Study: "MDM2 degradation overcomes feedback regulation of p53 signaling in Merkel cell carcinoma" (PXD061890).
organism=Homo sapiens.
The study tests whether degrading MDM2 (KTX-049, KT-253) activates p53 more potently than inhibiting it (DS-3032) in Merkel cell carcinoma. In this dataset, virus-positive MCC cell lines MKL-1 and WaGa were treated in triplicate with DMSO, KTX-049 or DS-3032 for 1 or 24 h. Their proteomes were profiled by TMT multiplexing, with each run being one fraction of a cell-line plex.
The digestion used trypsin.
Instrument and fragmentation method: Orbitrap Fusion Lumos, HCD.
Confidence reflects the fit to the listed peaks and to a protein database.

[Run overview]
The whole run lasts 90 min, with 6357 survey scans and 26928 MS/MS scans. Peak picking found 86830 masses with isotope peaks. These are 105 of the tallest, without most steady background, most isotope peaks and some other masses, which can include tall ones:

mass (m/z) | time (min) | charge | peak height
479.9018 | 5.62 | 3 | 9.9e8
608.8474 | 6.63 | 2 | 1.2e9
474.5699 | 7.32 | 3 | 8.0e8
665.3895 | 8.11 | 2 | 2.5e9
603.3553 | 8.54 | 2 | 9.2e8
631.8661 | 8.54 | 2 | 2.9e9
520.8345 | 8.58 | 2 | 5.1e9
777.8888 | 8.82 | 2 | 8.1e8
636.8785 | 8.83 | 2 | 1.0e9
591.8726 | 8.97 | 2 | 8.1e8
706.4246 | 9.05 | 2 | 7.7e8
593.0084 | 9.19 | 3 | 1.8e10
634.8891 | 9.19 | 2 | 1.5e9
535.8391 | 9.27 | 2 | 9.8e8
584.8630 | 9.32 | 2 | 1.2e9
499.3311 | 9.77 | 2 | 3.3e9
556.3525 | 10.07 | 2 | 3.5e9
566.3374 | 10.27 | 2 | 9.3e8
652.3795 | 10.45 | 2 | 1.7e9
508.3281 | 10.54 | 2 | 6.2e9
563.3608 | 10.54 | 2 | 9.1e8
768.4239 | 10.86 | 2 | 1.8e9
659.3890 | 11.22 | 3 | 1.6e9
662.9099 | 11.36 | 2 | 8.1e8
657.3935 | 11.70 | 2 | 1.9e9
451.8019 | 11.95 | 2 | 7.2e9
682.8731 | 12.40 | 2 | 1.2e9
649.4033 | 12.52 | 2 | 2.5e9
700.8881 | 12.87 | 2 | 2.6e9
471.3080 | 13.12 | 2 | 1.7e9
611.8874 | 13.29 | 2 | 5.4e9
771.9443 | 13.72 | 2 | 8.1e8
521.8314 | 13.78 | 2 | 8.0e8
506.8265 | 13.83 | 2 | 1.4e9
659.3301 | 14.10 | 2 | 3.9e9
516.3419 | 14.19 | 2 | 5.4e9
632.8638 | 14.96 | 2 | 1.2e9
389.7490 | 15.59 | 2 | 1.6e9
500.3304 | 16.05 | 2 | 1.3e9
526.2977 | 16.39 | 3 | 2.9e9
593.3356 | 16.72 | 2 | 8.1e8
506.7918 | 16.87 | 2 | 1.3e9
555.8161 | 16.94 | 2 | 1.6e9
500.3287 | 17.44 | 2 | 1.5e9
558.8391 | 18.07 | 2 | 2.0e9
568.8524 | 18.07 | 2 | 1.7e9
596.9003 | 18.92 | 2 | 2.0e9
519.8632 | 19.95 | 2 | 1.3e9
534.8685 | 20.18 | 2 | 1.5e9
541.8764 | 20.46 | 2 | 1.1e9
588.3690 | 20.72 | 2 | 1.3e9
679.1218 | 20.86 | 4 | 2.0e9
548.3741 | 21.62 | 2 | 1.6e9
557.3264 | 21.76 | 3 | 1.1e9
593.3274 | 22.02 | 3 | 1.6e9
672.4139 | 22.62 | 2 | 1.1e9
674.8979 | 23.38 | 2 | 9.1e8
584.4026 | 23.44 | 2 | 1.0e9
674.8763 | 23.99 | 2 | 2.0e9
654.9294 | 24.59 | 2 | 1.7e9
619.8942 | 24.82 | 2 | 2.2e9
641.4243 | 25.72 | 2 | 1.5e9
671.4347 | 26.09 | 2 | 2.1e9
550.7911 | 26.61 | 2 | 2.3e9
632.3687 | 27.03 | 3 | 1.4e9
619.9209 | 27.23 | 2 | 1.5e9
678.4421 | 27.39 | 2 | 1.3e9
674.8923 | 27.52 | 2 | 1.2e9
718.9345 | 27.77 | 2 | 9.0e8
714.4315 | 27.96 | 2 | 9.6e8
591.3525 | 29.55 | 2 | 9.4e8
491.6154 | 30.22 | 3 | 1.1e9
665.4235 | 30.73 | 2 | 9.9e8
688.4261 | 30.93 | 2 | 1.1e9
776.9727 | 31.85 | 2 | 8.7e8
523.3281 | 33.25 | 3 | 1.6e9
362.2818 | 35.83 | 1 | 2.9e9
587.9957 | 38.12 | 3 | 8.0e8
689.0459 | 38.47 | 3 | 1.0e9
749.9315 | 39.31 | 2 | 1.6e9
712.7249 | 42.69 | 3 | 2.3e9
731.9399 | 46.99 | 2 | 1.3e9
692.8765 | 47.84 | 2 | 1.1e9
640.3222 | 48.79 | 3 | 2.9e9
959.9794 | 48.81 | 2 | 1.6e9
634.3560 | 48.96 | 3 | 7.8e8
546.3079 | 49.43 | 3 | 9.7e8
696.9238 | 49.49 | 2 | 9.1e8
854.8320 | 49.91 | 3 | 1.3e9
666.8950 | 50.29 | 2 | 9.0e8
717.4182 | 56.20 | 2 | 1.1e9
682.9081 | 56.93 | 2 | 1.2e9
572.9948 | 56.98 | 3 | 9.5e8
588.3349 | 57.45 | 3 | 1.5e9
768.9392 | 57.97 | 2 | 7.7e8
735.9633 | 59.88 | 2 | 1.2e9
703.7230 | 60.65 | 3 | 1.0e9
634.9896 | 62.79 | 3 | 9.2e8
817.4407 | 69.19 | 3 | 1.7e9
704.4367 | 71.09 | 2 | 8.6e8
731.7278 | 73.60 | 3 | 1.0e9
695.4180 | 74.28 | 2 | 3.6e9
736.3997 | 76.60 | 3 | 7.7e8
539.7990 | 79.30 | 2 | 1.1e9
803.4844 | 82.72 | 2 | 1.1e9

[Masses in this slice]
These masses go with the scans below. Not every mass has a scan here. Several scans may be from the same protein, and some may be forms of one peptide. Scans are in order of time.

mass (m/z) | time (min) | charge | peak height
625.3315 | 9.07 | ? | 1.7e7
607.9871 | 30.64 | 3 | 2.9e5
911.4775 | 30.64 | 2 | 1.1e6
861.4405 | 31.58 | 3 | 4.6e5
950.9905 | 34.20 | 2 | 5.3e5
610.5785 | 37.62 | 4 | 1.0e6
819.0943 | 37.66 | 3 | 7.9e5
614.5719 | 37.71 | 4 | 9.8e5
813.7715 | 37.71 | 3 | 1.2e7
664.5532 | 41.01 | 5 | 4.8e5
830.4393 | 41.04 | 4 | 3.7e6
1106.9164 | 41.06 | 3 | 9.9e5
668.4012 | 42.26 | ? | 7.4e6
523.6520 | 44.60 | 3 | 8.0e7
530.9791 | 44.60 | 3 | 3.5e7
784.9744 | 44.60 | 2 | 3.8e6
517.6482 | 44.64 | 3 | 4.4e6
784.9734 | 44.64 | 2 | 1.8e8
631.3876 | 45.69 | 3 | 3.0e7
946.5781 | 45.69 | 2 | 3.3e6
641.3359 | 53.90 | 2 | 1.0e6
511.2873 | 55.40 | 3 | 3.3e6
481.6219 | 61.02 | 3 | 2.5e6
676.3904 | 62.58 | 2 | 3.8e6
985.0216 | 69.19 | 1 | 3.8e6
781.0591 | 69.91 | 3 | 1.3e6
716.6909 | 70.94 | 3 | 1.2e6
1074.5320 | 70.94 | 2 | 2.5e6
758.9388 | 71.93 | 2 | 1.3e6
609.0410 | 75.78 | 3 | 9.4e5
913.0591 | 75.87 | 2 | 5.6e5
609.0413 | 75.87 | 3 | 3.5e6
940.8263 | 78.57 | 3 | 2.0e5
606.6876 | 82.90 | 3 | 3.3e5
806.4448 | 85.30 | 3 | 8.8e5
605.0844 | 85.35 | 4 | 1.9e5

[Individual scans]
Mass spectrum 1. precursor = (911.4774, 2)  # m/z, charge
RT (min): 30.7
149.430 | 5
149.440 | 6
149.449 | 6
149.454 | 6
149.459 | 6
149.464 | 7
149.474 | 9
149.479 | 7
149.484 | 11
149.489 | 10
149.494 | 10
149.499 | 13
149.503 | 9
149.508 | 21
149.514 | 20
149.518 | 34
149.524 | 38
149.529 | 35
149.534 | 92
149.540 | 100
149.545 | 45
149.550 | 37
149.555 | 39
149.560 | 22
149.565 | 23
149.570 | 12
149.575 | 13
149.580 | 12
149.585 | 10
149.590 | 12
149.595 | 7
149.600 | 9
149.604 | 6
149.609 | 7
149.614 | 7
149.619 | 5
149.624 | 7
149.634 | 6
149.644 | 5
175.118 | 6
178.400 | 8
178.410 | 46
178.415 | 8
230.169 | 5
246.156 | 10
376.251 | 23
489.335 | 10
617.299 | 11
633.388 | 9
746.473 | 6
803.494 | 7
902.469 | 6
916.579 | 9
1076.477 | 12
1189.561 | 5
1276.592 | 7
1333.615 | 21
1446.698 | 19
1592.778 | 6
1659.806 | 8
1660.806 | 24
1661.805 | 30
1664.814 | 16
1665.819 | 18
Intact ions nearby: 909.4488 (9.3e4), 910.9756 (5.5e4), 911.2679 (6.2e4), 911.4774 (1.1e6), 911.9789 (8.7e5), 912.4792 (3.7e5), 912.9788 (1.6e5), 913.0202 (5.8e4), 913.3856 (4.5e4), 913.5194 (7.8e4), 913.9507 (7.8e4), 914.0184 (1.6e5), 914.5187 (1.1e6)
Proposed sequence: [TMTpro]-ALGSLGLC[Carbamidomethyl]ENQEAR (very strong, 99%)
Protein: Zinc finger protein 696 (ZNF696, Q9H7X3)
Annotated peaks: 175.12 (y1 +R) | 246.16 (y2 +A) | 617.30 (y5 +NQE) | 1076.48 (y9) | 1189.56 (y10 +L) | 1276.59 (y11 +S) | 1333.62 (y12 +G) | 1446.70 (y13 +L) | 376.25 (b1 +[TMTpro]-A) | 489.34 (b2 +L) | 633.39 (b4 +GS) | 746.47 (b5 +L) | 803.49 (b6 +G) | 916.58 (b7 +L) | 902.47 (prec-H2O++)

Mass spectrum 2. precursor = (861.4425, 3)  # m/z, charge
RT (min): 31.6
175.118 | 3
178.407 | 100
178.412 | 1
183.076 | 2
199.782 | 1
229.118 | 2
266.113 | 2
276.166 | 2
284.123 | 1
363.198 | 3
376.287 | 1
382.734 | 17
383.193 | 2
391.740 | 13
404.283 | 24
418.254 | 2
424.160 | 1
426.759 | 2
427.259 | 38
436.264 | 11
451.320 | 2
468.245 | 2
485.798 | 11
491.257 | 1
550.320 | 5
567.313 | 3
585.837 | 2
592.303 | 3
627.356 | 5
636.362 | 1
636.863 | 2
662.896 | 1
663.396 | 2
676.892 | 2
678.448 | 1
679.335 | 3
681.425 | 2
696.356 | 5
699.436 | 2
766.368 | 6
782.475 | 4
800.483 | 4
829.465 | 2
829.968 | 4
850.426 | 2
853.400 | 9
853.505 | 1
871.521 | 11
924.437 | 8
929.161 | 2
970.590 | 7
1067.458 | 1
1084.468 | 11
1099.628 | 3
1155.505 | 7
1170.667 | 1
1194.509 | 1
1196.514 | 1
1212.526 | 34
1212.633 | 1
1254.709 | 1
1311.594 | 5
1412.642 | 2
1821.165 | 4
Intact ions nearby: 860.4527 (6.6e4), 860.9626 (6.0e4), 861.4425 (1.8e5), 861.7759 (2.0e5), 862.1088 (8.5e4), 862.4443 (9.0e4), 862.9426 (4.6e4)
Proposed sequence: [TMTpro]-VPPTTAVEATVGAC[Carbamidomethyl]ASSSTQSTR (very strong, 99%)
Protein: Low-density lipoprotein receptor-related protein 12 (LRP12, Q9Y561)
Annotated peaks: 175.12 (y1 +R) | 276.17 (y2 +T) | 363.20 (y3 +S) | 491.26 (y4 +Q) | 592.30 (y5 +T) | 679.34 (y6 +S) | 766.37 (y7 +S) | 853.40 (y8 +S) | 924.44 (y9 +A) | 1084.47 (y10 +C[Carbamidomethyl]) | 1155.51 (y11 +A) | 1212.53 (y12 +G) | 1311.59 (y13 +V) | 1412.64 (y14 +T) | 404.28 (b1 +[TMTpro]-V) | 699.44 (b4 +PPT) | 800.48 (b5 +T) | 871.52 (b6 +A) | 970.59 (b7 +V) | 1099.63 (b8 +E) | 1170.67 (b9 +A) | 1194.51 (y12-H2O) | 681.43 (b4-H2O) | 782.48 (b5-H2O) | 853.51 (b6-H2O) | 376.29 (a1) | 468.25 (PPTTA internal) | 567.31 (PPTTAV internal)

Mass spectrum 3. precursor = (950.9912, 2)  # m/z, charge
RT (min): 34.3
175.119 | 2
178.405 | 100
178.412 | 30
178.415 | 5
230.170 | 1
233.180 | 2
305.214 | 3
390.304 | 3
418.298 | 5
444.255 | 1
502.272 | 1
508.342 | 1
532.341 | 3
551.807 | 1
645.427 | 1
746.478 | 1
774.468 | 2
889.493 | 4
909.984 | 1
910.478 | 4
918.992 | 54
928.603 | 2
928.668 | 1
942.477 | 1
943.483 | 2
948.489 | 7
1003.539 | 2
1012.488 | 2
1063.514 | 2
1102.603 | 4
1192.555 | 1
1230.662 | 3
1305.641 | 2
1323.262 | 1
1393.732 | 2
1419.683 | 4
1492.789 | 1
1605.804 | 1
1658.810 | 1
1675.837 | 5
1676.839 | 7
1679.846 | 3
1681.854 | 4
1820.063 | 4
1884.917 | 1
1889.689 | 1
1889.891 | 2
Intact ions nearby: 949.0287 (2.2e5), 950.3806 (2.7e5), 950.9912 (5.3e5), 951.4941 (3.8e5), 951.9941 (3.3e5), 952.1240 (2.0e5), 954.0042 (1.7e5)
Proposed sequence: [TMTpro]-INLEDNVQYVSM[Oxidation]R (strong, 90%)
Protein: Transcription factor E2F6 (E2F6, O75461)
Annotated peaks: 175.12 (y1 +R) | 1012.49 (y8) | 418.30 (b1 +[TMTpro]-I) | 532.34 (b2 +N) | 645.43 (b3 +L) | 774.47 (b4 +E) | 889.49 (b5 +D) | 1003.54 (b6 +N) | 1102.60 (b7 +V) | 1230.66 (b8 +Q) | 1393.73 (b9 +Y) | 1492.79 (b10 +V) | 444.26 (y4-CH4SO) | 948.49 (y8-CH4SO) | 1063.51 (y9-CH4SO) | 1192.56 (y10-CH4SO) | 1305.64 (y11-CH4SO) | 1419.68 (y12-CH4SO) | 390.30 (a1) | 746.48 (a4) | 918.99 (prec-CH4SO++) | 942.48 (prec-NH3++) | 305.21 (intact tag)

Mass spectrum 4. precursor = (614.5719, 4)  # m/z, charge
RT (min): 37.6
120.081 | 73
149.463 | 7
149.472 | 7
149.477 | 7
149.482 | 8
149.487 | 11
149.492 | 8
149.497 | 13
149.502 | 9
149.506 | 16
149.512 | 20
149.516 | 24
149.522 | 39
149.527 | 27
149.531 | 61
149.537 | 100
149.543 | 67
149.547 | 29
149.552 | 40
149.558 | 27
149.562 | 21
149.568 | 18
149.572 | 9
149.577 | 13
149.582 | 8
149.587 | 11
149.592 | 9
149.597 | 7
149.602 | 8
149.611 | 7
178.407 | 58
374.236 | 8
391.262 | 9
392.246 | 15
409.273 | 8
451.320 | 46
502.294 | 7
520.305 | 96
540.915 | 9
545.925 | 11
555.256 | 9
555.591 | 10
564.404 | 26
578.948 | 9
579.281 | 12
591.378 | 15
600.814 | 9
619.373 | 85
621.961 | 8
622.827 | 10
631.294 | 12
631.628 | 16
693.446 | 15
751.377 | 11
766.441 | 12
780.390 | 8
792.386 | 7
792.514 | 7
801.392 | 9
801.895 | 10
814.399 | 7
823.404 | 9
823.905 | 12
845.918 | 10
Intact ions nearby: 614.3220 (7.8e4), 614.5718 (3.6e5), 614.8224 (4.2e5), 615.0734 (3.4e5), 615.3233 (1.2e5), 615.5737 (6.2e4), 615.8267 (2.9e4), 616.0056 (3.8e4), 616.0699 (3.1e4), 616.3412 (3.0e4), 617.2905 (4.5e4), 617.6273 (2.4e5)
Proposed sequence: [TMTpro]-SQVFSTAADGQTQVEIK[TMTpro] + a calcium ion in place of two protons (+37.947 Da) (site open) (strong, 90%)
Protein: Stress-70 protein, mitochondrial (HSPA9, P38646)
Annotated peaks: 451.32 (y1 +K[TMTpro]) | 564.40 (y2 +I) | 693.45 (y3 +E) | 792.51 (y4 +V) | 751.38 (y11++) | 801.90 (y12++ +T) | 392.25 (b1 +[TMTpro]-S) | 520.31 (b2 +Q) | 619.37 (b3 +V) | 766.44 (b4 +F) | 502.29 (b2-H2O) | 591.38 (a3) | 120.08 (immonium F)

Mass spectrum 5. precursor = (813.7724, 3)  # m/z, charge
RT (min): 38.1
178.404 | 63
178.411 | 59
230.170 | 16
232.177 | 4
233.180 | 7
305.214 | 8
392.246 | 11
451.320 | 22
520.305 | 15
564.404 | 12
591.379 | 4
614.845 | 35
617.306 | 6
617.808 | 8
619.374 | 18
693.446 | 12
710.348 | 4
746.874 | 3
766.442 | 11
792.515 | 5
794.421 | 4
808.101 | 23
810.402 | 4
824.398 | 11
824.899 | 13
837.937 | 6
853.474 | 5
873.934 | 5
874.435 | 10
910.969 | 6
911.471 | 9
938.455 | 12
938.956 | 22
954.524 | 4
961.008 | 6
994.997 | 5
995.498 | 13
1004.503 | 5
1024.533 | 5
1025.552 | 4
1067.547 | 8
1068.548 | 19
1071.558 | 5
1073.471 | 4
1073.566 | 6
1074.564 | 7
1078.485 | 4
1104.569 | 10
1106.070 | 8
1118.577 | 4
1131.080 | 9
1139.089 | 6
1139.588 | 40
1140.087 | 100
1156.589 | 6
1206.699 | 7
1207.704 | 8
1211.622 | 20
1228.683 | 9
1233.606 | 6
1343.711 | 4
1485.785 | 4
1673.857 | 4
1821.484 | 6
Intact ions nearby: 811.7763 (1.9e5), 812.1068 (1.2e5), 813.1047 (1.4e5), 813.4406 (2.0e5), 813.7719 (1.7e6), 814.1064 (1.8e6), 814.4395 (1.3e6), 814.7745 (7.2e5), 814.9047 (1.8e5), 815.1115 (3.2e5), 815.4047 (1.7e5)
Compared with scan 4, this peptide measures about 15.96 Da lighter. The peaks in common include that scan's b1, b2, b3, b4, y1, y2, y3 and y4.
Proposed sequence: [TMTpro]-SQVFSTAADGQTQVEIK[TMTpro] with a sodium ion in place of a proton (+21.982 Da) (unlocalised) (strong, 90%)
Protein: Stress-70 protein, mitochondrial (HSPA9, P38646)
Annotated peaks: 451.32 (y1 +K[TMTpro]) | 564.40 (y2 +I) | 693.45 (y3 +E) | 792.52 (y4 +V) | 1206.70 (y8) | 1343.71 (y9 +D[Cation:Na]) | 1485.79 (y11 +AA) | 1673.86 (y13 +ST) | 910.97 (y14++ +F) | 1024.53 (y16++ +QV) | 392.25 (b1 +[TMTpro]-S) | 520.31 (b2 +Q) | 619.37 (b3 +V) | 766.44 (b4 +F) | 853.47 (b5 +S) | 954.52 (b6 +T) | 1025.55 (b7 +A) | 1233.61 (b9 +AD[Cation:Na]) | 591.38 (a3) | 808.10 (prec-NH3+++) | 305.21 (intact tag) | 911.47 (y14++ isotope) | 1207.70 (y8 isotope)

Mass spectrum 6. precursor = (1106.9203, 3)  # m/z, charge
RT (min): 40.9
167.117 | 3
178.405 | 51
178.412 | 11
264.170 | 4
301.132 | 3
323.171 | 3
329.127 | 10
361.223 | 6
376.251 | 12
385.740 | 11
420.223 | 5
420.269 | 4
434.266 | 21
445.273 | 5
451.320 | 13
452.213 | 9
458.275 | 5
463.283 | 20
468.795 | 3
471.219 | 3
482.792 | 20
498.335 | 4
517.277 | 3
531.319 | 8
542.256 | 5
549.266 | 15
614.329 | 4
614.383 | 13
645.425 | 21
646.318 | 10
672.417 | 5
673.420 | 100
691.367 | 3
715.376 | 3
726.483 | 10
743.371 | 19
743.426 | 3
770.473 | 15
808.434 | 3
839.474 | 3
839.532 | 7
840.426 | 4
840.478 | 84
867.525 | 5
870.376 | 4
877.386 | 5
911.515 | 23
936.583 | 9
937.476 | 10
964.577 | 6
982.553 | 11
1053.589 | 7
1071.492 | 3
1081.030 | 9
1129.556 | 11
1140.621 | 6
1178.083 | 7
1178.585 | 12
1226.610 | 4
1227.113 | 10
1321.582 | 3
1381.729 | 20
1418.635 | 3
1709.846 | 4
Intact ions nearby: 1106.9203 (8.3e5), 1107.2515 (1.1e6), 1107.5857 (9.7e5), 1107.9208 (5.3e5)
Proposed sequence: [TMTpro]-ASPLPPPPPPPGAEPAC[Carbamidomethyl]PGSSAAAPEYK[TMTpro] (very strong, 99%)
Protein: Putative RNA-binding protein 15B (RBM15B, Q8NDT2)
Annotated peaks: 451.32 (y1 +K[TMTpro]) | 614.38 (y2 +Y) | 743.43 (y3 +E) | 840.48 (y4 +P) | 911.52 (y5 +A) | 982.55 (y6 +A) | 1053.59 (y7 +A) | 1140.62 (y8 +S) | 614.33 (y9++ +S) | 1381.73 (y11 +PG) | 691.37 (y11++) | 1709.85 (y14 +PAC[Carbamidomethyl]) | 1081.03 (y19++) | 1129.56 (y20++ +P) | 1178.08 (y21++ +P) | 1226.61 (y22++ +P) | 376.25 (b1 +[TMTpro]-A) | 463.28 (b2 +S) | 673.42 (b4 +PL) | 770.47 (b5 +P) | 867.53 (b6 +P) | 964.58 (b7 +P) | 445.27 (b2-H2O) | 645.43 (a4) | 839.53 (a6) | 936.58 (a7) | 323.17 (PPGA internal) | 329.13 (PAC[Carbamidomethyl] internal) | 420.22 (PPPGA internal) | 452.21 (PPGAE internal) | 471.22 (PGSSAA internal) | 517.28 (PPPPGA internal) | 549.27 (PPPGAE internal) | 1178.59 (y21++ isotope) | 1227.11 (y22++ isotope)

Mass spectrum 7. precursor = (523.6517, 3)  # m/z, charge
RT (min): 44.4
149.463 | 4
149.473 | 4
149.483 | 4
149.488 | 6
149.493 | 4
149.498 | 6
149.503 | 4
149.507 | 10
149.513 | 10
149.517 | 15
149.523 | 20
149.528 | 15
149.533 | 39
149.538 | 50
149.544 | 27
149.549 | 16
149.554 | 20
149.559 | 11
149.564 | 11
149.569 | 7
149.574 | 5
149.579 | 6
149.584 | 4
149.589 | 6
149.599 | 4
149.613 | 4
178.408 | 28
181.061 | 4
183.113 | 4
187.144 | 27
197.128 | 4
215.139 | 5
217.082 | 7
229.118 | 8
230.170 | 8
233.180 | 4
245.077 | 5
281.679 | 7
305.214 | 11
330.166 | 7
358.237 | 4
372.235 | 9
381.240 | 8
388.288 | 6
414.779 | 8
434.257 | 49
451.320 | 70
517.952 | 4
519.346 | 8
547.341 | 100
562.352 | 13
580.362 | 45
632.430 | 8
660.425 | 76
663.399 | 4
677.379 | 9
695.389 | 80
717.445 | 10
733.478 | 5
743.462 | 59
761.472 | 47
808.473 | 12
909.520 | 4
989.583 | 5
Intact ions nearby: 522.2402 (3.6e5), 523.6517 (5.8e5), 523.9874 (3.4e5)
Proposed sequence: [TMTpro]-ELLTLDEK[TMTpro] (very strong, 99%)
Protein: Small ribosomal subunit protein uS4 (RPS9, P46781)
Annotated peaks: 451.32 (y1 +K[TMTpro]) | 580.36 (y2 +E) | 695.39 (y3 +D) | 808.47 (y4 +L) | 909.52 (y5 +T) | 434.26 (b1 +[TMTpro]-E) | 547.34 (b2 +L) | 660.43 (b3 +L) | 761.47 (b4 +T) | 989.58 (b6 +LD) | 562.35 (y2-H2O) | 281.68 (y2-H2O++) | 677.38 (y3-H2O) | 743.46 (b4-H2O) | 519.35 (a2) | 632.43 (a3) | 733.48 (a4) | 187.14 (LT-CO internal) | 197.13 (LT-H2O internal) | 215.14 (LT internal) | 217.08 (DE-CO internal) | 229.12 (LD internal) | 245.08 (DE internal) | 330.17 (TLD internal) | 305.21 (intact tag)

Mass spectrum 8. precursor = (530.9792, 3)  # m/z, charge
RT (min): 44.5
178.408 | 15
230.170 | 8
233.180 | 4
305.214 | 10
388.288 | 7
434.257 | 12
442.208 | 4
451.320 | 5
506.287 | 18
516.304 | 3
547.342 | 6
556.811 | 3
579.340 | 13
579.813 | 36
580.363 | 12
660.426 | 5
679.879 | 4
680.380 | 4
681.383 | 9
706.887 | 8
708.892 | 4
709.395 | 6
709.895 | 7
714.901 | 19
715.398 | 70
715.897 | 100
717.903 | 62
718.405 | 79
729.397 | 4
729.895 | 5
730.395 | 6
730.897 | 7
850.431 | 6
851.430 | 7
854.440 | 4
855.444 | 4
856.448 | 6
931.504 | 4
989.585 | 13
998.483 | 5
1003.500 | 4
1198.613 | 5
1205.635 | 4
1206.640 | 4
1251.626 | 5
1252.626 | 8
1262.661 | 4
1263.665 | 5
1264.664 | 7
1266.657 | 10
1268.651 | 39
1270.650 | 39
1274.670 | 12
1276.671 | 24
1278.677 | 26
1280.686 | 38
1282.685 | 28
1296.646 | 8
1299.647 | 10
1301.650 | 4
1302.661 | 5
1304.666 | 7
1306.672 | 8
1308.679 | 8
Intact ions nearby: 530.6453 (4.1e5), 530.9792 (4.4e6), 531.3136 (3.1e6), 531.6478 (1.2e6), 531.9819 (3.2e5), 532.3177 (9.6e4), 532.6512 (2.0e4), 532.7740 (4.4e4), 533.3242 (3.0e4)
Proposed sequence: [TMTpro]-ELLTLDEK[TMTpro] with a sodium ion in place of a proton (+21.982 Da); the site is not settled (very weak, 35%)
Protein: Small ribosomal subunit protein uS4 (RPS9, P46781), if the peptide is right
Annotated peaks: 451.32 (y1 +K[TMTpro]) | 580.36 (y2 +E) | 931.50 (y5 +TLD[Cation:Na]) | 579.34 (y7++ +LL) | 434.26 (b1 +[TMTpro]-E) | 547.34 (b2 +L) | 660.43 (b3 +L) | 305.21 (intact tag)

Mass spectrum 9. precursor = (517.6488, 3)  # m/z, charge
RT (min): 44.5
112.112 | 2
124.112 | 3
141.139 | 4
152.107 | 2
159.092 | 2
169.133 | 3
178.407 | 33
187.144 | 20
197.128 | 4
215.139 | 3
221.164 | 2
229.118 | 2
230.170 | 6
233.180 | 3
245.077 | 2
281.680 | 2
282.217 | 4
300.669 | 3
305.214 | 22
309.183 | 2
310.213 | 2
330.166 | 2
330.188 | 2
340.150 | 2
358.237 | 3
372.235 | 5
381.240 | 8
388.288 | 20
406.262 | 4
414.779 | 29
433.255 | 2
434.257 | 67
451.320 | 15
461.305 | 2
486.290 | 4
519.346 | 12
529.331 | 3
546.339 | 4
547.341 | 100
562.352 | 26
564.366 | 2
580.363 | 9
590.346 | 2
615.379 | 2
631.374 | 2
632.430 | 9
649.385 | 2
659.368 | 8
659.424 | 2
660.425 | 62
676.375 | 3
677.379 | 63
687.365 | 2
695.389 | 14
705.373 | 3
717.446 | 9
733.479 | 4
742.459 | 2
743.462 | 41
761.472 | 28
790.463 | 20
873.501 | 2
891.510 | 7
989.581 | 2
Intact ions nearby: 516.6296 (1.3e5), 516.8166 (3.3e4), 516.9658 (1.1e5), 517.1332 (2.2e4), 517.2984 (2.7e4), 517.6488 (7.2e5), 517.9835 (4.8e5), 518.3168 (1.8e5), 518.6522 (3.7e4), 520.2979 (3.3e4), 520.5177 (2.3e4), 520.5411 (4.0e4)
Against scan 7, the neutral mass is about 18.01 Da lighter. Recurring here: that scan's b1, b2, b3, b4, y1 and y2. Shifted by that mass: scan 7's y3 to 677.38, y4 to 790.46, y5 to 891.51.
Proposed sequence: [TMTpro]-ELLTLD[Dehydrated]EK[TMTpro] (moderate, 70%); or [TMTpro]-ELLTLDE[Dehydrated]K[TMTpro] (very weak, 20%)
Positional isomers that this scan does not fully resolve.
Protein: Small ribosomal subunit protein uS4 (RPS9, P46781)
Annotated peaks for the leading candidate: 451.32 (y1 +K[TMTpro]) | 580.36 (y2 +E) | 677.38 (y3 +D[Dehydrated]) | 790.46 (y4 +L) | 891.51 (y5 +T) | 434.26 (b1 +[TMTpro]-E) | 547.34 (b2 +L) | 660.43 (b3 +L) | 761.47 (b4 +T) | 562.35 (y2-H2O) | 281.68 (y2-H2O++) | 659.37 (y3-H2O) | 330.19 (y3-H2O++) | 873.50 (y5-H2O) | 529.33 (b2-H2O) | 743.46 (b4-H2O) | 406.26 (a1) | 519.35 (a2) | 632.43 (a3) | 733.48 (a4) | 187.14 (LT-CO internal) | 197.13 (LT-H2O internal) | 215.14 (LT internal) | 340.15 (LD[Dehydrated]E internal) | 305.21 (intact tag)

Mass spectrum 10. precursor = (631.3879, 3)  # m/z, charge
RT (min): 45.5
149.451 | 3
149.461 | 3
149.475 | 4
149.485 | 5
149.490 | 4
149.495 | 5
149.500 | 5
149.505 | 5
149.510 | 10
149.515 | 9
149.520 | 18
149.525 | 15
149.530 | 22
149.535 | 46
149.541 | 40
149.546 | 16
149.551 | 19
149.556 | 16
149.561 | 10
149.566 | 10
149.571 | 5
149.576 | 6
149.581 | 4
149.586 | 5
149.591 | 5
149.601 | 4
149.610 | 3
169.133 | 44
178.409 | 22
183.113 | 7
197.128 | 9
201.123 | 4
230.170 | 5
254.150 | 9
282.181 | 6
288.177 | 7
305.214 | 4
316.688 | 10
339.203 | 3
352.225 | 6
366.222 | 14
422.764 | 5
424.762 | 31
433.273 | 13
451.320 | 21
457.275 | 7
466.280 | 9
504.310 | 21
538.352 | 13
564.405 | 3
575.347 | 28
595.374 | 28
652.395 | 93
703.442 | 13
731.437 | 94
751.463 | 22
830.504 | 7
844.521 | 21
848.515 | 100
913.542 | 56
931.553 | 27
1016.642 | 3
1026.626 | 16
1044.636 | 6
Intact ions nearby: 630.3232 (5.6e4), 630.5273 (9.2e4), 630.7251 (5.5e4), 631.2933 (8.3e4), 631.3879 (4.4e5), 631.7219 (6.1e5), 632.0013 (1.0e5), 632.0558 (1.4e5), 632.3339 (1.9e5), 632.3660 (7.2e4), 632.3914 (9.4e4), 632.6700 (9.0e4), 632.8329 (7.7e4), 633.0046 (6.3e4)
Proposed sequence: [TMTpro]-QAAGVISLPVGGSK[TMTpro] (very strong, 99%)
Protein: Putative RNA-binding protein 15B (RBM15B, Q8NDT2)
Annotated peaks: 451.32 (y1 +K[TMTpro]) | 538.35 (y2 +S) | 595.37 (y3 +G) | 652.40 (y4 +G) | 751.46 (y5 +V) | 848.52 (y6 +P) | 424.76 (y6++) | 433.27 (b1 +[TMTpro]-Q) | 504.31 (b2 +A) | 575.35 (b3 +A) | 731.44 (b5 +GV) | 844.52 (b6 +I) | 931.55 (b7 +S) | 1044.64 (b8 +L) | 830.50 (y6-H2O) | 913.54 (b7-H2O) | 1026.63 (b8-H2O) | 703.44 (a5) | 1016.64 (a8) | 169.13 (PV-CO internal) | 183.11 (IS-H2O internal) | 197.13 (PV internal) | 201.12 (IS internal) | 254.15 (PVG internal) | 305.21 (intact tag)

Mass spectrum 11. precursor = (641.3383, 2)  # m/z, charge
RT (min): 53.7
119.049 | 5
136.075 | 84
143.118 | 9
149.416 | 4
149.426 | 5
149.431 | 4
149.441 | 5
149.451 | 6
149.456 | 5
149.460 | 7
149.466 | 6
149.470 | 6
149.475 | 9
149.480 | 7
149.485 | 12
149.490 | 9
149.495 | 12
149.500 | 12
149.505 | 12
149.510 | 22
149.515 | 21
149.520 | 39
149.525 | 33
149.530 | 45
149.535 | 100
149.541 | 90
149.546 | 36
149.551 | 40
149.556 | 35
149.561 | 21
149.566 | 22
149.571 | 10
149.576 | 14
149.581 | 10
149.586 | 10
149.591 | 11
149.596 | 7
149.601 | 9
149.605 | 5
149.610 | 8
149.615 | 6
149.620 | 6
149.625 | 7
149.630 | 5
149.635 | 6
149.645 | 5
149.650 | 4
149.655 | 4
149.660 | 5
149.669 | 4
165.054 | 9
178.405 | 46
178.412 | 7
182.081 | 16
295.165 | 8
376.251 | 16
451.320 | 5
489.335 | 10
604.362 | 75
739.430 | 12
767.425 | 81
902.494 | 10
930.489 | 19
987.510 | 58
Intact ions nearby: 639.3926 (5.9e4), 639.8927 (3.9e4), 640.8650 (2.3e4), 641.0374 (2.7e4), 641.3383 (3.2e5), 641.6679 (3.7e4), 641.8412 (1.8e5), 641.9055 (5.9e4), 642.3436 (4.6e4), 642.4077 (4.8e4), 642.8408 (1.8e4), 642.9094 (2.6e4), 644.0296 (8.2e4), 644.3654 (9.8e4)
Proposed sequence: [TMTpro]-ALDYYGLY (very strong, 99%)
Protein: Putative RNA-binding protein 15B (RBM15B, Q8NDT2)
Annotated peaks: 182.08 (y1 +Y) | 295.17 (y2 +L) | 376.25 (b1 +[TMTpro]-A) | 489.34 (b2 +L) | 604.36 (b3 +D) | 767.43 (b4 +Y) | 930.49 (b5 +Y) | 987.51 (b6 +G) | 739.43 (a4) | 902.49 (a5) | 136.08 (immonium Y)

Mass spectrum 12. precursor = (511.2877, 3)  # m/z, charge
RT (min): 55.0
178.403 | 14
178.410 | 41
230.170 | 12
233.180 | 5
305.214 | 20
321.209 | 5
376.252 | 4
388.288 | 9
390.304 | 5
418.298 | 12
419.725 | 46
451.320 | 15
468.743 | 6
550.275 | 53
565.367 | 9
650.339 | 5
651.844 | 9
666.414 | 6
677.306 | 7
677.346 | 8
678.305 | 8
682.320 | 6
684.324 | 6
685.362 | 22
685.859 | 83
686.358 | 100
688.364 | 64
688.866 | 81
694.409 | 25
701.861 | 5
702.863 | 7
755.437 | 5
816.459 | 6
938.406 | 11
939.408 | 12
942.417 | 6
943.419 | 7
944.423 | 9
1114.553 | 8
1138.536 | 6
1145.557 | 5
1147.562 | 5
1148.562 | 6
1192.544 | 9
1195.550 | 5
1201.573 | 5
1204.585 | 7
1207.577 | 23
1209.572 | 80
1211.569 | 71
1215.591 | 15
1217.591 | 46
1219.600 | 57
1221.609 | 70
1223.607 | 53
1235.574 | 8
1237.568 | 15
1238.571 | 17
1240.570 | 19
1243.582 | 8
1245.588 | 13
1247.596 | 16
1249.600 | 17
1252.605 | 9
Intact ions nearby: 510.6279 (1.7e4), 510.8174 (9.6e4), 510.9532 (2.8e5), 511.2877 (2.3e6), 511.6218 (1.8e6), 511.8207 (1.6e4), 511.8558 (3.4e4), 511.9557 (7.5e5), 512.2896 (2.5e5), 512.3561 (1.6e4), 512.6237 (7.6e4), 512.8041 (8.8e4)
Proposed sequence: unidentified

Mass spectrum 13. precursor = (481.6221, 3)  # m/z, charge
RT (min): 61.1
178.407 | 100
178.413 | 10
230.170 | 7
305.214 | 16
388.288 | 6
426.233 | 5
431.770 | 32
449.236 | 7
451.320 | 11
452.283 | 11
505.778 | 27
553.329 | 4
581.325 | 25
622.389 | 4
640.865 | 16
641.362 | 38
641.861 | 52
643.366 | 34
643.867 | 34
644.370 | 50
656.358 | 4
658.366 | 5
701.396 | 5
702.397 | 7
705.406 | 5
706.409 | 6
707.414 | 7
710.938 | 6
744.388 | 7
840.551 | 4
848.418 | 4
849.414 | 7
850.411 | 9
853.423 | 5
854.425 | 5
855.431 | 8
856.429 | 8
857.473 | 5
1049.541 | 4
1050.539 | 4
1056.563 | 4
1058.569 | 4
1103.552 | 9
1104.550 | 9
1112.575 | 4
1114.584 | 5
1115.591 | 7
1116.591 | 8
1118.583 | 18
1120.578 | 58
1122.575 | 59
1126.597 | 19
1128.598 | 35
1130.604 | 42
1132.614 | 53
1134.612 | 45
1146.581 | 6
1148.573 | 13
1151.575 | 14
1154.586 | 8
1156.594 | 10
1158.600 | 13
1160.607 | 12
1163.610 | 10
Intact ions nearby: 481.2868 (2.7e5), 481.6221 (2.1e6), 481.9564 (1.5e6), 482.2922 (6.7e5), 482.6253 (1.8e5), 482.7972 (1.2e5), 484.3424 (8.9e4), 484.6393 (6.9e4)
Proposed sequence: [TMTpro]-EFNPSLK[TMTpro] (moderate, 65%)
Protein: Phospholipase B1, membrane-associated (PLB1, Q6P1J6), if the peptide is right
Annotated peaks: 451.32 (y1 +K[TMTpro]) | 431.77 (y5++) | 581.33 (b2 +[TMTpro]-EF) | 553.33 (a2) | 305.21 (intact tag)

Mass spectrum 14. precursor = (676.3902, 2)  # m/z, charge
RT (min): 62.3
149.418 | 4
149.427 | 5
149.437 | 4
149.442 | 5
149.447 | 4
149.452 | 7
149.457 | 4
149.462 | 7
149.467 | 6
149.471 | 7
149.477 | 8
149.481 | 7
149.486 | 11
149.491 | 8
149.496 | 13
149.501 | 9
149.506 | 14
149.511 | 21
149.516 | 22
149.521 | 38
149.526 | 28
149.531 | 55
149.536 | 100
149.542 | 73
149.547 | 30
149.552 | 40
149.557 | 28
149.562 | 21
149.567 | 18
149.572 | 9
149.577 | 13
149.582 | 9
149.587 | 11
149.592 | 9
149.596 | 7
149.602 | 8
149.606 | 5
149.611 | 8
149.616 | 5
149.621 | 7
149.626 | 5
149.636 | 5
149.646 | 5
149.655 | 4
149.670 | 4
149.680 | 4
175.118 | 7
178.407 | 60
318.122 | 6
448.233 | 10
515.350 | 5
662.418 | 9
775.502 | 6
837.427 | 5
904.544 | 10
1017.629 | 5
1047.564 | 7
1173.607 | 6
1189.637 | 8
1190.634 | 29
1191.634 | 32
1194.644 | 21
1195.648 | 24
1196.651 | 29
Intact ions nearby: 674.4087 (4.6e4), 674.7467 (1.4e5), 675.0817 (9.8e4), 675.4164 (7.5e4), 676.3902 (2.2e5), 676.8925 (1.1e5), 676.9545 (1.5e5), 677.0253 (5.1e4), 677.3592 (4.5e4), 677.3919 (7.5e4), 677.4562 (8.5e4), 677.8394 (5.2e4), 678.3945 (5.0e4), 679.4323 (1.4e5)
Proposed sequence: [TMTpro]-PLFLELC[Carbamidomethyl]R (moderate, 75%)
Protein: Patatin-like phospholipase domain-containing protein 6 (PNPLA6, Q8IY17), if the peptide is right
Annotated peaks: 175.12 (y1 +R) | 448.23 (y3 +LC[Carbamidomethyl]) | 837.43 (y6 +FLE) | 515.35 (b2 +[TMTpro]-PL) | 662.42 (b3 +F) | 775.50 (b4 +L) | 904.54 (b5 +E) | 1017.63 (b6 +L) | 318.12 (y2-NH3)

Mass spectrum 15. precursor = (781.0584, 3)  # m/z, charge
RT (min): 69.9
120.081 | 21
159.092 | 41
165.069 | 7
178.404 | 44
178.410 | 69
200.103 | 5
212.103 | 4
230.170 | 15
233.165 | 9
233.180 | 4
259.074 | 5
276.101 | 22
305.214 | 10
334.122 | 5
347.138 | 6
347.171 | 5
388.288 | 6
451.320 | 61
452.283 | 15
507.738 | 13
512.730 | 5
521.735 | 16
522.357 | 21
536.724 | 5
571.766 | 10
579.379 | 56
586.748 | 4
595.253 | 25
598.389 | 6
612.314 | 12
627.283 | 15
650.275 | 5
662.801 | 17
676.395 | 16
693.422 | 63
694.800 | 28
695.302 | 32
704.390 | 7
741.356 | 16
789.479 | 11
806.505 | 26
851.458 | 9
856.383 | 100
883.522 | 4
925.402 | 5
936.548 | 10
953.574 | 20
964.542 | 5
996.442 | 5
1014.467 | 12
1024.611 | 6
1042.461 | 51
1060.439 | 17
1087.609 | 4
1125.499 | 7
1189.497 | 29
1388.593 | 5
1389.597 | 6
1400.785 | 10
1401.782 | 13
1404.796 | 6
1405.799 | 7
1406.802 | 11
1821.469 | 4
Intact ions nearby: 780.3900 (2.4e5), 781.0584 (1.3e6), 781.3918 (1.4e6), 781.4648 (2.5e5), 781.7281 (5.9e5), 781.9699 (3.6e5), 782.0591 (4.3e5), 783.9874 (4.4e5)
Proposed sequence: [TMTpro]-FC[Carbamidomethyl]EDWM[Oxidation]QAFLNGAK[TMTpro] (very strong, 99%)
Protein: Protein Njmu-R1 (C17orf75, Q9HAS0)
Annotated peaks: 451.32 (y1 +K[TMTpro]) | 522.36 (y2 +A) | 579.38 (y3 +G) | 693.42 (y4 +N) | 806.51 (y5 +L) | 953.57 (y6 +F) | 1024.61 (y7 +A) | 452.28 (b1 +[TMTpro]-F) | 612.31 (b2 +C[Carbamidomethyl]) | 741.36 (b3 +E) | 856.38 (b4 +D) | 1042.46 (b5 +W) | 1189.50 (b6 +M[Oxidation]) | 1388.59 (b8 +QA) | 676.40 (y4-NH3) | 789.48 (y5-NH3) | 936.55 (y6-NH3) | 1125.50 (b6-CH4SO) | 1014.47 (a5) | 200.10 (QA internal) | 276.10 (M[Oxidation]Q internal) | 334.12 (WM[Oxidation] internal) | 347.14 (M[Oxidation]QA internal) | 347.17 (QAF internal) | 120.08 (immonium F) | 159.09 (immonium W) | 305.21 (intact tag) | 1389.60 (b8 isotope)

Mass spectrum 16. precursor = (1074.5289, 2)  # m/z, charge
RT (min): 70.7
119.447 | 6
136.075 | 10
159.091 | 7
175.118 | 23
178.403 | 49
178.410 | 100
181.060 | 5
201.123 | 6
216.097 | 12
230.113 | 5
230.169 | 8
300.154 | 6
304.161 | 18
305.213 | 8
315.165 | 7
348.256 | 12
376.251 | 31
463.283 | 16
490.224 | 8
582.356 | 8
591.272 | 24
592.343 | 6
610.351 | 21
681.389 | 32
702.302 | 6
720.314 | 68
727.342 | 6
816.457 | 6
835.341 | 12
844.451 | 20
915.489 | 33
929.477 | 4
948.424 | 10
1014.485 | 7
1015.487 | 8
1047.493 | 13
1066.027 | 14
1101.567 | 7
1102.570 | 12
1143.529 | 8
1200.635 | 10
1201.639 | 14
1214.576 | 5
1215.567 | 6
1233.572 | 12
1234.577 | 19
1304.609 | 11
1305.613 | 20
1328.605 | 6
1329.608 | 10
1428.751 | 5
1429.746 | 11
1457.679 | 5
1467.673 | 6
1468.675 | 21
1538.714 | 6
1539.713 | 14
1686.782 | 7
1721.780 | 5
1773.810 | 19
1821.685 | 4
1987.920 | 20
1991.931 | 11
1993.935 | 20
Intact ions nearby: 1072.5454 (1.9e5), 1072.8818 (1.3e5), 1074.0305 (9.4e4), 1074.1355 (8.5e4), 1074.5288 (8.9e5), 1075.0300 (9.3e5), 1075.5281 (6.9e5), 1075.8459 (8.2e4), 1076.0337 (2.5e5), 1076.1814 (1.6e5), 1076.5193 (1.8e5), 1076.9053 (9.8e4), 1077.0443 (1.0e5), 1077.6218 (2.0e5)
Proposed sequence: [TMTpro]-ASFAYAWVLDETGEER (very strong, 99%)
Protein: HBS1-like protein (HBS1L, Q9Y450)
Annotated peaks: 175.12 (y1 +R) | 304.16 (y2 +E) | 490.22 (y4 +GE) | 591.27 (y5 +T) | 720.31 (y6 +E) | 835.34 (y7 +D) | 948.42 (y8 +L) | 1047.49 (y9 +V) | 1233.57 (y10 +W) | 1304.61 (y11 +A) | 1467.67 (y12 +Y) | 1538.71 (y13 +A) | 376.25 (b1 +[TMTpro]-A) | 463.28 (b2 +S) | 610.35 (b3 +F) | 681.39 (b4 +A) | 844.45 (b5 +Y) | 915.49 (b6 +A) | 1101.57 (b7 +W) | 1200.64 (b8 +V) | 1428.75 (b10 +LD) | 702.30 (y6-H2O) | 1215.57 (y10-H2O) | 592.34 (b3-H2O) | 348.26 (a1) | 582.36 (a3) | 816.46 (a5) | 1066.03 (prec-NH3++) | 136.08 (immonium Y) | 159.09 (immonium W) | 305.21 (intact tag) | 1201.64 (b8 isotope)

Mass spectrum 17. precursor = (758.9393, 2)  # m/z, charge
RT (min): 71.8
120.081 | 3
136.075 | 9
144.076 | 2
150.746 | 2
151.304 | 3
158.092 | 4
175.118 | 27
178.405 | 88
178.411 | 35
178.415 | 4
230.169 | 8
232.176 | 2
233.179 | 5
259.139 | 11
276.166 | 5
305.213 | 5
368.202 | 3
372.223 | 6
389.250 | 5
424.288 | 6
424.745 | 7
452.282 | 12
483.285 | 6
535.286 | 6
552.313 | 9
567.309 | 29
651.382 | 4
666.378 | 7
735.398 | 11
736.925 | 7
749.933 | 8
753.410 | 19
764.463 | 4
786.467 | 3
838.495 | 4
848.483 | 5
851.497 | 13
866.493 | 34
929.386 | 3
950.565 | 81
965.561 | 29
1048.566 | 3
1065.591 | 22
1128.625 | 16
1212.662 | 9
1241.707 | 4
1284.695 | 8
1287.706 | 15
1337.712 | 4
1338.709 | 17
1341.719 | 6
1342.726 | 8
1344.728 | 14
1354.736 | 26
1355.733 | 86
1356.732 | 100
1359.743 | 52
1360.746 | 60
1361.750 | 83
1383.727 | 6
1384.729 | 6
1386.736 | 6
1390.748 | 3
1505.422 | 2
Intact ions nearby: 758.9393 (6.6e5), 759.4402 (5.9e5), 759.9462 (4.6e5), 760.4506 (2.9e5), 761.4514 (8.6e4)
Proposed sequence: [TMTpro]-FDVSLVYLTR (very strong, 99%)
Protein: Transcription factor E2F6 (E2F6, O75461)
Annotated peaks: 175.12 (y1 +R) | 276.17 (y2 +T) | 389.25 (y3 +L) | 552.31 (y4 +Y) | 651.38 (y5 +V) | 764.46 (y6 +L) | 851.50 (y7 +S) | 950.57 (y8 +V) | 1065.59 (y9 +D) | 452.28 (b1 +[TMTpro]-F) | 567.31 (b2 +D) | 666.38 (b3 +V) | 753.41 (b4 +S) | 866.49 (b5 +L) | 965.56 (b6 +V) | 1128.63 (b7 +Y) | 1241.71 (b8 +L) | 158.09 (y1-NH3) | 259.14 (y2-NH3) | 372.22 (y3-NH3) | 535.29 (y4-NH3) | 1048.57 (y9-NH3) | 735.40 (b4-H2O) | 848.48 (b5-H2O) | 424.29 (a1) | 838.50 (a5) | 749.93 (prec-H2O++) | 120.08 (immonium F) | 136.08 (immonium Y) | 305.21 (intact tag)

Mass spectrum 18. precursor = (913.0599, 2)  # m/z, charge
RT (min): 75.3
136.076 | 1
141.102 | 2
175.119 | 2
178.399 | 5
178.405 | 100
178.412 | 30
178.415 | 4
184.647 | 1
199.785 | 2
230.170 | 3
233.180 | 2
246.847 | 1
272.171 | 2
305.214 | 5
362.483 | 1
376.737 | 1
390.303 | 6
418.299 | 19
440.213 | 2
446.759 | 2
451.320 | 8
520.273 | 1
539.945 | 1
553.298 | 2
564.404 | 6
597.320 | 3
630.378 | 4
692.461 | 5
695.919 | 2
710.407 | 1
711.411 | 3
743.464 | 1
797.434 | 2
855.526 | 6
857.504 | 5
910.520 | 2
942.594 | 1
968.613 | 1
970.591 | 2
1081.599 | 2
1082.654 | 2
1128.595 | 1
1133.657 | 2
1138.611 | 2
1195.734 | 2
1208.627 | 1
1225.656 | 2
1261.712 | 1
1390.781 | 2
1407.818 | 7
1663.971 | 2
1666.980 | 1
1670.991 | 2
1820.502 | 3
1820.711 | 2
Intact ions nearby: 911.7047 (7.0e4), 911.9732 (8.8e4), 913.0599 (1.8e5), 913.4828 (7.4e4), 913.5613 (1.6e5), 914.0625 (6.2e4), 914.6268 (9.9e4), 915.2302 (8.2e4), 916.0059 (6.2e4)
Proposed sequence: [TMTpro]-LPDINIYQLK[TMTpro] (very strong, 99%)
Protein: Histone-lysine N-methyltransferase SMYD3 (SMYD3, Q9H7B4)
Annotated peaks: 451.32 (y1 +K[TMTpro]) | 564.40 (y2 +L) | 692.46 (y3 +Q) | 855.53 (y4 +Y) | 968.61 (y5 +I) | 1082.65 (y6 +N) | 1195.73 (y7 +I) | 1407.82 (y9 +PD) | 418.30 (b1 +[TMTpro]-L) | 630.38 (b3 +PD) | 743.46 (b4 +I) | 857.50 (b5 +N) | 970.59 (b6 +I) | 1133.66 (b7 +Y) | 1261.71 (b8 +Q) | 1390.78 (y9-NH3) | 390.30 (a1) | 942.59 (a6) | 440.21 (PDIN internal) | 553.30 (PDINI internal) | 136.08 (immonium Y) | 305.21 (intact tag)

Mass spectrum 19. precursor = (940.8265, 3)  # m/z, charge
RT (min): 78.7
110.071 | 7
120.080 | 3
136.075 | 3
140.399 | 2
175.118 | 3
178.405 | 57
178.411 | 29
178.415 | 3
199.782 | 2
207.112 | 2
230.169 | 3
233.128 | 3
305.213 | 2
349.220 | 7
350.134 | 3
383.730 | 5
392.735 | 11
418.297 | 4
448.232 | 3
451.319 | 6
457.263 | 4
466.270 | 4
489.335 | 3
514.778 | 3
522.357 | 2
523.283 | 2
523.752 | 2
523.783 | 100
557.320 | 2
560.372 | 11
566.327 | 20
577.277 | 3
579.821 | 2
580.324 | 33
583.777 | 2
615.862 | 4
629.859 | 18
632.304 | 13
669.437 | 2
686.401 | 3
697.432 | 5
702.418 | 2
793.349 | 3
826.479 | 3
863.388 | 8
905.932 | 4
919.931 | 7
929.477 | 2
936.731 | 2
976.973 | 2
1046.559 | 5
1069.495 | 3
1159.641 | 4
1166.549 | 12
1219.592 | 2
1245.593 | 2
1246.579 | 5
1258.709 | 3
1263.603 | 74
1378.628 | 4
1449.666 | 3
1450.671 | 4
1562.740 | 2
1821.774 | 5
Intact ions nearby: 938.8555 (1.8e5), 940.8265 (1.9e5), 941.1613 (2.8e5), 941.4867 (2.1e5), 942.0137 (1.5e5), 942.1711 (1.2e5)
Proposed sequence: [TMTpro]-IAAHSFDIVIADPPYLSEEC[Carbamidomethyl]LR (very strong, 99%)
Protein: EEF1A lysine methyltransferase 1 (EEF1AKMT1, Q8WVE0)
Annotated peaks: 175.12 (y1 +R) | 448.23 (y3 +C[Carbamidomethyl]L) | 577.28 (y4 +E) | 793.35 (y6 +SE) | 1069.50 (y8 +YL) | 1166.55 (y9 +P) | 583.78 (y9++) | 1263.60 (y10 +P) | 632.30 (y10++) | 1378.63 (y11 +D) | 1449.67 (y12 +A) | 1562.74 (y13 +I) | 418.30 (b1 +[TMTpro]-I) | 489.34 (b2 +A) | 560.37 (b3 +A) | 697.43 (b4 +H) | 349.22 (b4++) | 392.74 (b5++ +S) | 466.27 (b6++ +F) | 1046.56 (b7 +D) | 523.78 (b7++) | 1159.64 (b8 +I) | 580.32 (b8++) | 1258.71 (b9 +V) | 629.86 (b9++) | 686.40 (b10++ +I) | 1245.59 (y10-H2O) | 1246.58 (y10-NH3) | 383.73 (b5-H2O++) | 457.26 (b6-H2O++) | 514.78 (b7-H2O++) | 669.44 (a4) | 350.13 (SFD internal) | 110.07 (immonium H) | 120.08 (immonium F) | 136.08 (immonium Y) | 305.21 (intact tag) | 1450.67 (y12 isotope)

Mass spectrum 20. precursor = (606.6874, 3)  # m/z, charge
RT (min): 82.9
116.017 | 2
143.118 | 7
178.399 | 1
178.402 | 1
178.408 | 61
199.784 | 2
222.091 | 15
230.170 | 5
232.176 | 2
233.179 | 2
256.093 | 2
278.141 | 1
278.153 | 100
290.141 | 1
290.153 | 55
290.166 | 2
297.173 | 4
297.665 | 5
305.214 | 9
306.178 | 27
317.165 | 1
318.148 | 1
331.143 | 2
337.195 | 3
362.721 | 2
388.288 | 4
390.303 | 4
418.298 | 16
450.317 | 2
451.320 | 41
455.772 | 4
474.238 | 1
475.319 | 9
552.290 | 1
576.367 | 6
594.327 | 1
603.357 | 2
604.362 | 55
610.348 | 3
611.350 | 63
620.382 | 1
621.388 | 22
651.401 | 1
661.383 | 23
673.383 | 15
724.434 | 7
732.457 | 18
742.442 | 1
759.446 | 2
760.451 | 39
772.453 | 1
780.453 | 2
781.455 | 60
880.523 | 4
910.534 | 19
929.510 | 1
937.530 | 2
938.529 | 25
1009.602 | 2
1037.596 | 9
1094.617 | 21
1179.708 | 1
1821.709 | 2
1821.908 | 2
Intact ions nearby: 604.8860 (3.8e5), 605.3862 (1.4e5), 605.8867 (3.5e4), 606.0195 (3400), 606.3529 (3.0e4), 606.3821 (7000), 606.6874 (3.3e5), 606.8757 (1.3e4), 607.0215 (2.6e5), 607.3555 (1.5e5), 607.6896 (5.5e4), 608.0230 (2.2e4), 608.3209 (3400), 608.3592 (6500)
Proposed sequence: no confident match

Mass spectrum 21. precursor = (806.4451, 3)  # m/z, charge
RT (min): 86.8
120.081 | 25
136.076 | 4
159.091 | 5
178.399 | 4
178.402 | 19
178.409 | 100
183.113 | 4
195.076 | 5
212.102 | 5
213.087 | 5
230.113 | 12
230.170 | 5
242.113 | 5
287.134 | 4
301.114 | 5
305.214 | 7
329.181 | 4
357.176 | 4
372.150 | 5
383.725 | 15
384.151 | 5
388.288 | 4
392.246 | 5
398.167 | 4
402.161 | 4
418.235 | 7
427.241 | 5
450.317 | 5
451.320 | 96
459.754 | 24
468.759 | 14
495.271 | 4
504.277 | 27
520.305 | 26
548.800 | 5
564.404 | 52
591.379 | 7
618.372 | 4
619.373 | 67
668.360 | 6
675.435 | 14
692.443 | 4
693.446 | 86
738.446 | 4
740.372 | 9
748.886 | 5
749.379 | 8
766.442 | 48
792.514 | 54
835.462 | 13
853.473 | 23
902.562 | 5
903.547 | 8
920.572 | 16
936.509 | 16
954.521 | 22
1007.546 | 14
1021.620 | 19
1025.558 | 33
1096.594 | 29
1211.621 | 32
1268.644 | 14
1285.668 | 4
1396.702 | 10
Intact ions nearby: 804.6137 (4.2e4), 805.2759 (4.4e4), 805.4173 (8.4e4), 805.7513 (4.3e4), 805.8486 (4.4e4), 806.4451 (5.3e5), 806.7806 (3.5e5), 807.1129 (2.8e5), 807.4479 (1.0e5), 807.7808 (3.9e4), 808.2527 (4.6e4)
Compared with scan 5, this peptide measures about 21.98 Da lighter. The peaks in common include that scan's b4, b5, b6, b7, y1, y2, y3 and y4. Moved by the same mass: that scan's b9 to 1211.62.
Proposed sequence: [TMTpro]-SQVFSTAADGQTQVEIK[TMTpro] (very strong, 99%)
Protein: Stress-70 protein, mitochondrial (HSPA9, P38646)
Annotated peaks: 451.32 (y1 +K[TMTpro]) | 564.40 (y2 +I) | 693.45 (y3 +E) | 792.51 (y4 +V) | 920.57 (y5 +Q) | 1021.62 (y6 +T) | 392.25 (b1 +[TMTpro]-S) | 520.31 (b2 +Q) | 619.37 (b3 +V) | 766.44 (b4 +F) | 853.47 (b5 +S) | 954.52 (b6 +T) | 1025.56 (b7 +A) | 1096.59 (b8 +A) | 1211.62 (b9 +D) | 1268.64 (b10 +G) | 1396.70 (b11 +Q) | 675.44 (y3-H2O) | 902.56 (y5-H2O) | 903.55 (y5-NH3) | 835.46 (b5-H2O) | 936.51 (b6-H2O) | 1007.55 (b7-H2O) | 591.38 (a3) | 738.45 (a4) | 212.10 (QT-H2O internal) | 230.11 (QT internal) | 287.13 (GQT internal) | 301.11 (DGQ internal) | 329.18 (TQV internal) | 357.18 (QVE internal) | 372.15 (ADGQ internal) | 402.16 (DGQT internal) | 120.08 (immonium F) | 305.21 (intact tag)

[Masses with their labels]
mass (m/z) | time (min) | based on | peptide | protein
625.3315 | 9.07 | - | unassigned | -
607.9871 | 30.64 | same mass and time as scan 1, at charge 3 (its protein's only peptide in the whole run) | [TMTpro]-ALGSLGLC[Carbamidomethyl]ENQEAR | ZNF696 (rests on one peptide)
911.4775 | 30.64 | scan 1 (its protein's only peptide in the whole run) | [TMTpro]-ALGSLGLC[Carbamidomethyl]ENQEAR | ZNF696 (rests on one peptide)
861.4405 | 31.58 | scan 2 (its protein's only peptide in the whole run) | [TMTpro]-VPPTTAVEATVGAC[Carbamidomethyl]ASSSTQSTR | LRP12 (rests on one peptide)
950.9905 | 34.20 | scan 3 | [TMTpro]-INLEDNVQYVSM[Oxidation]R | E2F6
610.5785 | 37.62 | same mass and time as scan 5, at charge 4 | [TMTpro]-SQVFSTAADGQTQVEIK[TMTpro], carrying a sodium ion in place of a proton (+21.982 Da) at an undetermined site | HSPA9
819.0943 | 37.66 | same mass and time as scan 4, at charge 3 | [TMTpro]-SQVFSTAADGQTQVEIK[TMTpro] plus a calcium ion in place of two protons (+37.947 Da), site not determined | HSPA9
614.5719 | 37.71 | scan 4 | [TMTpro]-SQVFSTAADGQTQVEIK[TMTpro] with a calcium ion in place of two protons (+37.947 Da); the site is not settled | HSPA9
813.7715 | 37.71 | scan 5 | [TMTpro]-SQVFSTAADGQTQVEIK[TMTpro] plus a sodium ion in place of a proton (+21.982 Da), site not determined | HSPA9
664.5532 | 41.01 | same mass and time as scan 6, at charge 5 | [TMTpro]-ASPLPPPPPPPGAEPAC[Carbamidomethyl]PGSSAAAPEYK[TMTpro] | RBM15B
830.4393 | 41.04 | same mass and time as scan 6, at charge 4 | [TMTpro]-ASPLPPPPPPPGAEPAC[Carbamidomethyl]PGSSAAAPEYK[TMTpro] | RBM15B
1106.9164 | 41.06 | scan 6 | [TMTpro]-ASPLPPPPPPPGAEPAC[Carbamidomethyl]PGSSAAAPEYK[TMTpro] | RBM15B
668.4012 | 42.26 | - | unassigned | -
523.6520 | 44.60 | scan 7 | [TMTpro]-ELLTLDEK[TMTpro] | RPS9
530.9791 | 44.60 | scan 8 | [TMTpro]-ELLTLDEK[TMTpro] and a sodium ion in place of a proton (+21.982 Da), position not fixed by the fragments (only a guess) | RPS9, if the peptide is right
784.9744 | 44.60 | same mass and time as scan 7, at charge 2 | [TMTpro]-ELLTLDEK[TMTpro] | RPS9
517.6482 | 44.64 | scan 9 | [TMTpro]-ELLTLD[Dehydrated]EK[TMTpro] (site uncertain) | RPS9
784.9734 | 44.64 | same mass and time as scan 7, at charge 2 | [TMTpro]-ELLTLDEK[TMTpro] | RPS9
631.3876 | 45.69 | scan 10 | [TMTpro]-QAAGVISLPVGGSK[TMTpro] | RBM15B
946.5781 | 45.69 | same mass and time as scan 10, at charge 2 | [TMTpro]-QAAGVISLPVGGSK[TMTpro] | RBM15B
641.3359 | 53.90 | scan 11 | [TMTpro]-ALDYYGLY | RBM15B
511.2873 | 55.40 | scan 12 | unassigned | -
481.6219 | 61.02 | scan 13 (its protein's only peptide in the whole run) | [TMTpro]-EFNPSLK[TMTpro] (uncertain) | PLB1, if the peptide is right (rests on one peptide)
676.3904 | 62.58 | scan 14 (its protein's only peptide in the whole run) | [TMTpro]-PLFLELC[Carbamidomethyl]R (uncertain) | PNPLA6, if the peptide is right (rests on one peptide)
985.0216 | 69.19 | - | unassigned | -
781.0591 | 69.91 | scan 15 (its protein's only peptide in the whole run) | [TMTpro]-FC[Carbamidomethyl]EDWM[Oxidation]QAFLNGAK[TMTpro] | C17orf75 (rests on one peptide)
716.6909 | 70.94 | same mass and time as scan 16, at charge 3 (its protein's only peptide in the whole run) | [TMTpro]-ASFAYAWVLDETGEER | HBS1L (rests on one peptide)
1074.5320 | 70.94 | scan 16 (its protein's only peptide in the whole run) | [TMTpro]-ASFAYAWVLDETGEER | HBS1L (rests on one peptide)
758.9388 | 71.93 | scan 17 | [TMTpro]-FDVSLVYLTR | E2F6
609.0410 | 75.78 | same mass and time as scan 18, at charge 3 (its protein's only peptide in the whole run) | [TMTpro]-LPDINIYQLK[TMTpro] | SMYD3 (rests on one peptide)
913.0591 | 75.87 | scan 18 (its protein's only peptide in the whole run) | [TMTpro]-LPDINIYQLK[TMTpro] | SMYD3 (rests on one peptide)
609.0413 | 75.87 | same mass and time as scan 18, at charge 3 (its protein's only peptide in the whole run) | [TMTpro]-LPDINIYQLK[TMTpro] | SMYD3 (rests on one peptide)
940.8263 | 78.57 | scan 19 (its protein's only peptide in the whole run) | [TMTpro]-IAAHSFDIVIADPPYLSEEC[Carbamidomethyl]LR | EEF1AKMT1 (rests on one peptide)
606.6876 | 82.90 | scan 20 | unassigned | -
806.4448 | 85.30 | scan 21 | [TMTpro]-SQVFSTAADGQTQVEIK[TMTpro] | HSPA9
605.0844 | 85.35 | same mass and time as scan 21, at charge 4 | [TMTpro]-SQVFSTAADGQTQVEIK[TMTpro] | HSPA9

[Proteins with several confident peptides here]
- Scans 3 and 17: 2 peptides of Transcription factor E2F6 (E2F6, O75461). These scans cover residues 42-54 and 64-73 of its 281 residues.
- Scans 6, 10 and 11: 3 peptides of Putative RNA-binding protein 15B (RBM15B, Q8NDT2). These scans cover residues 112-139, 303-310 and 832-845 of its 890 residues.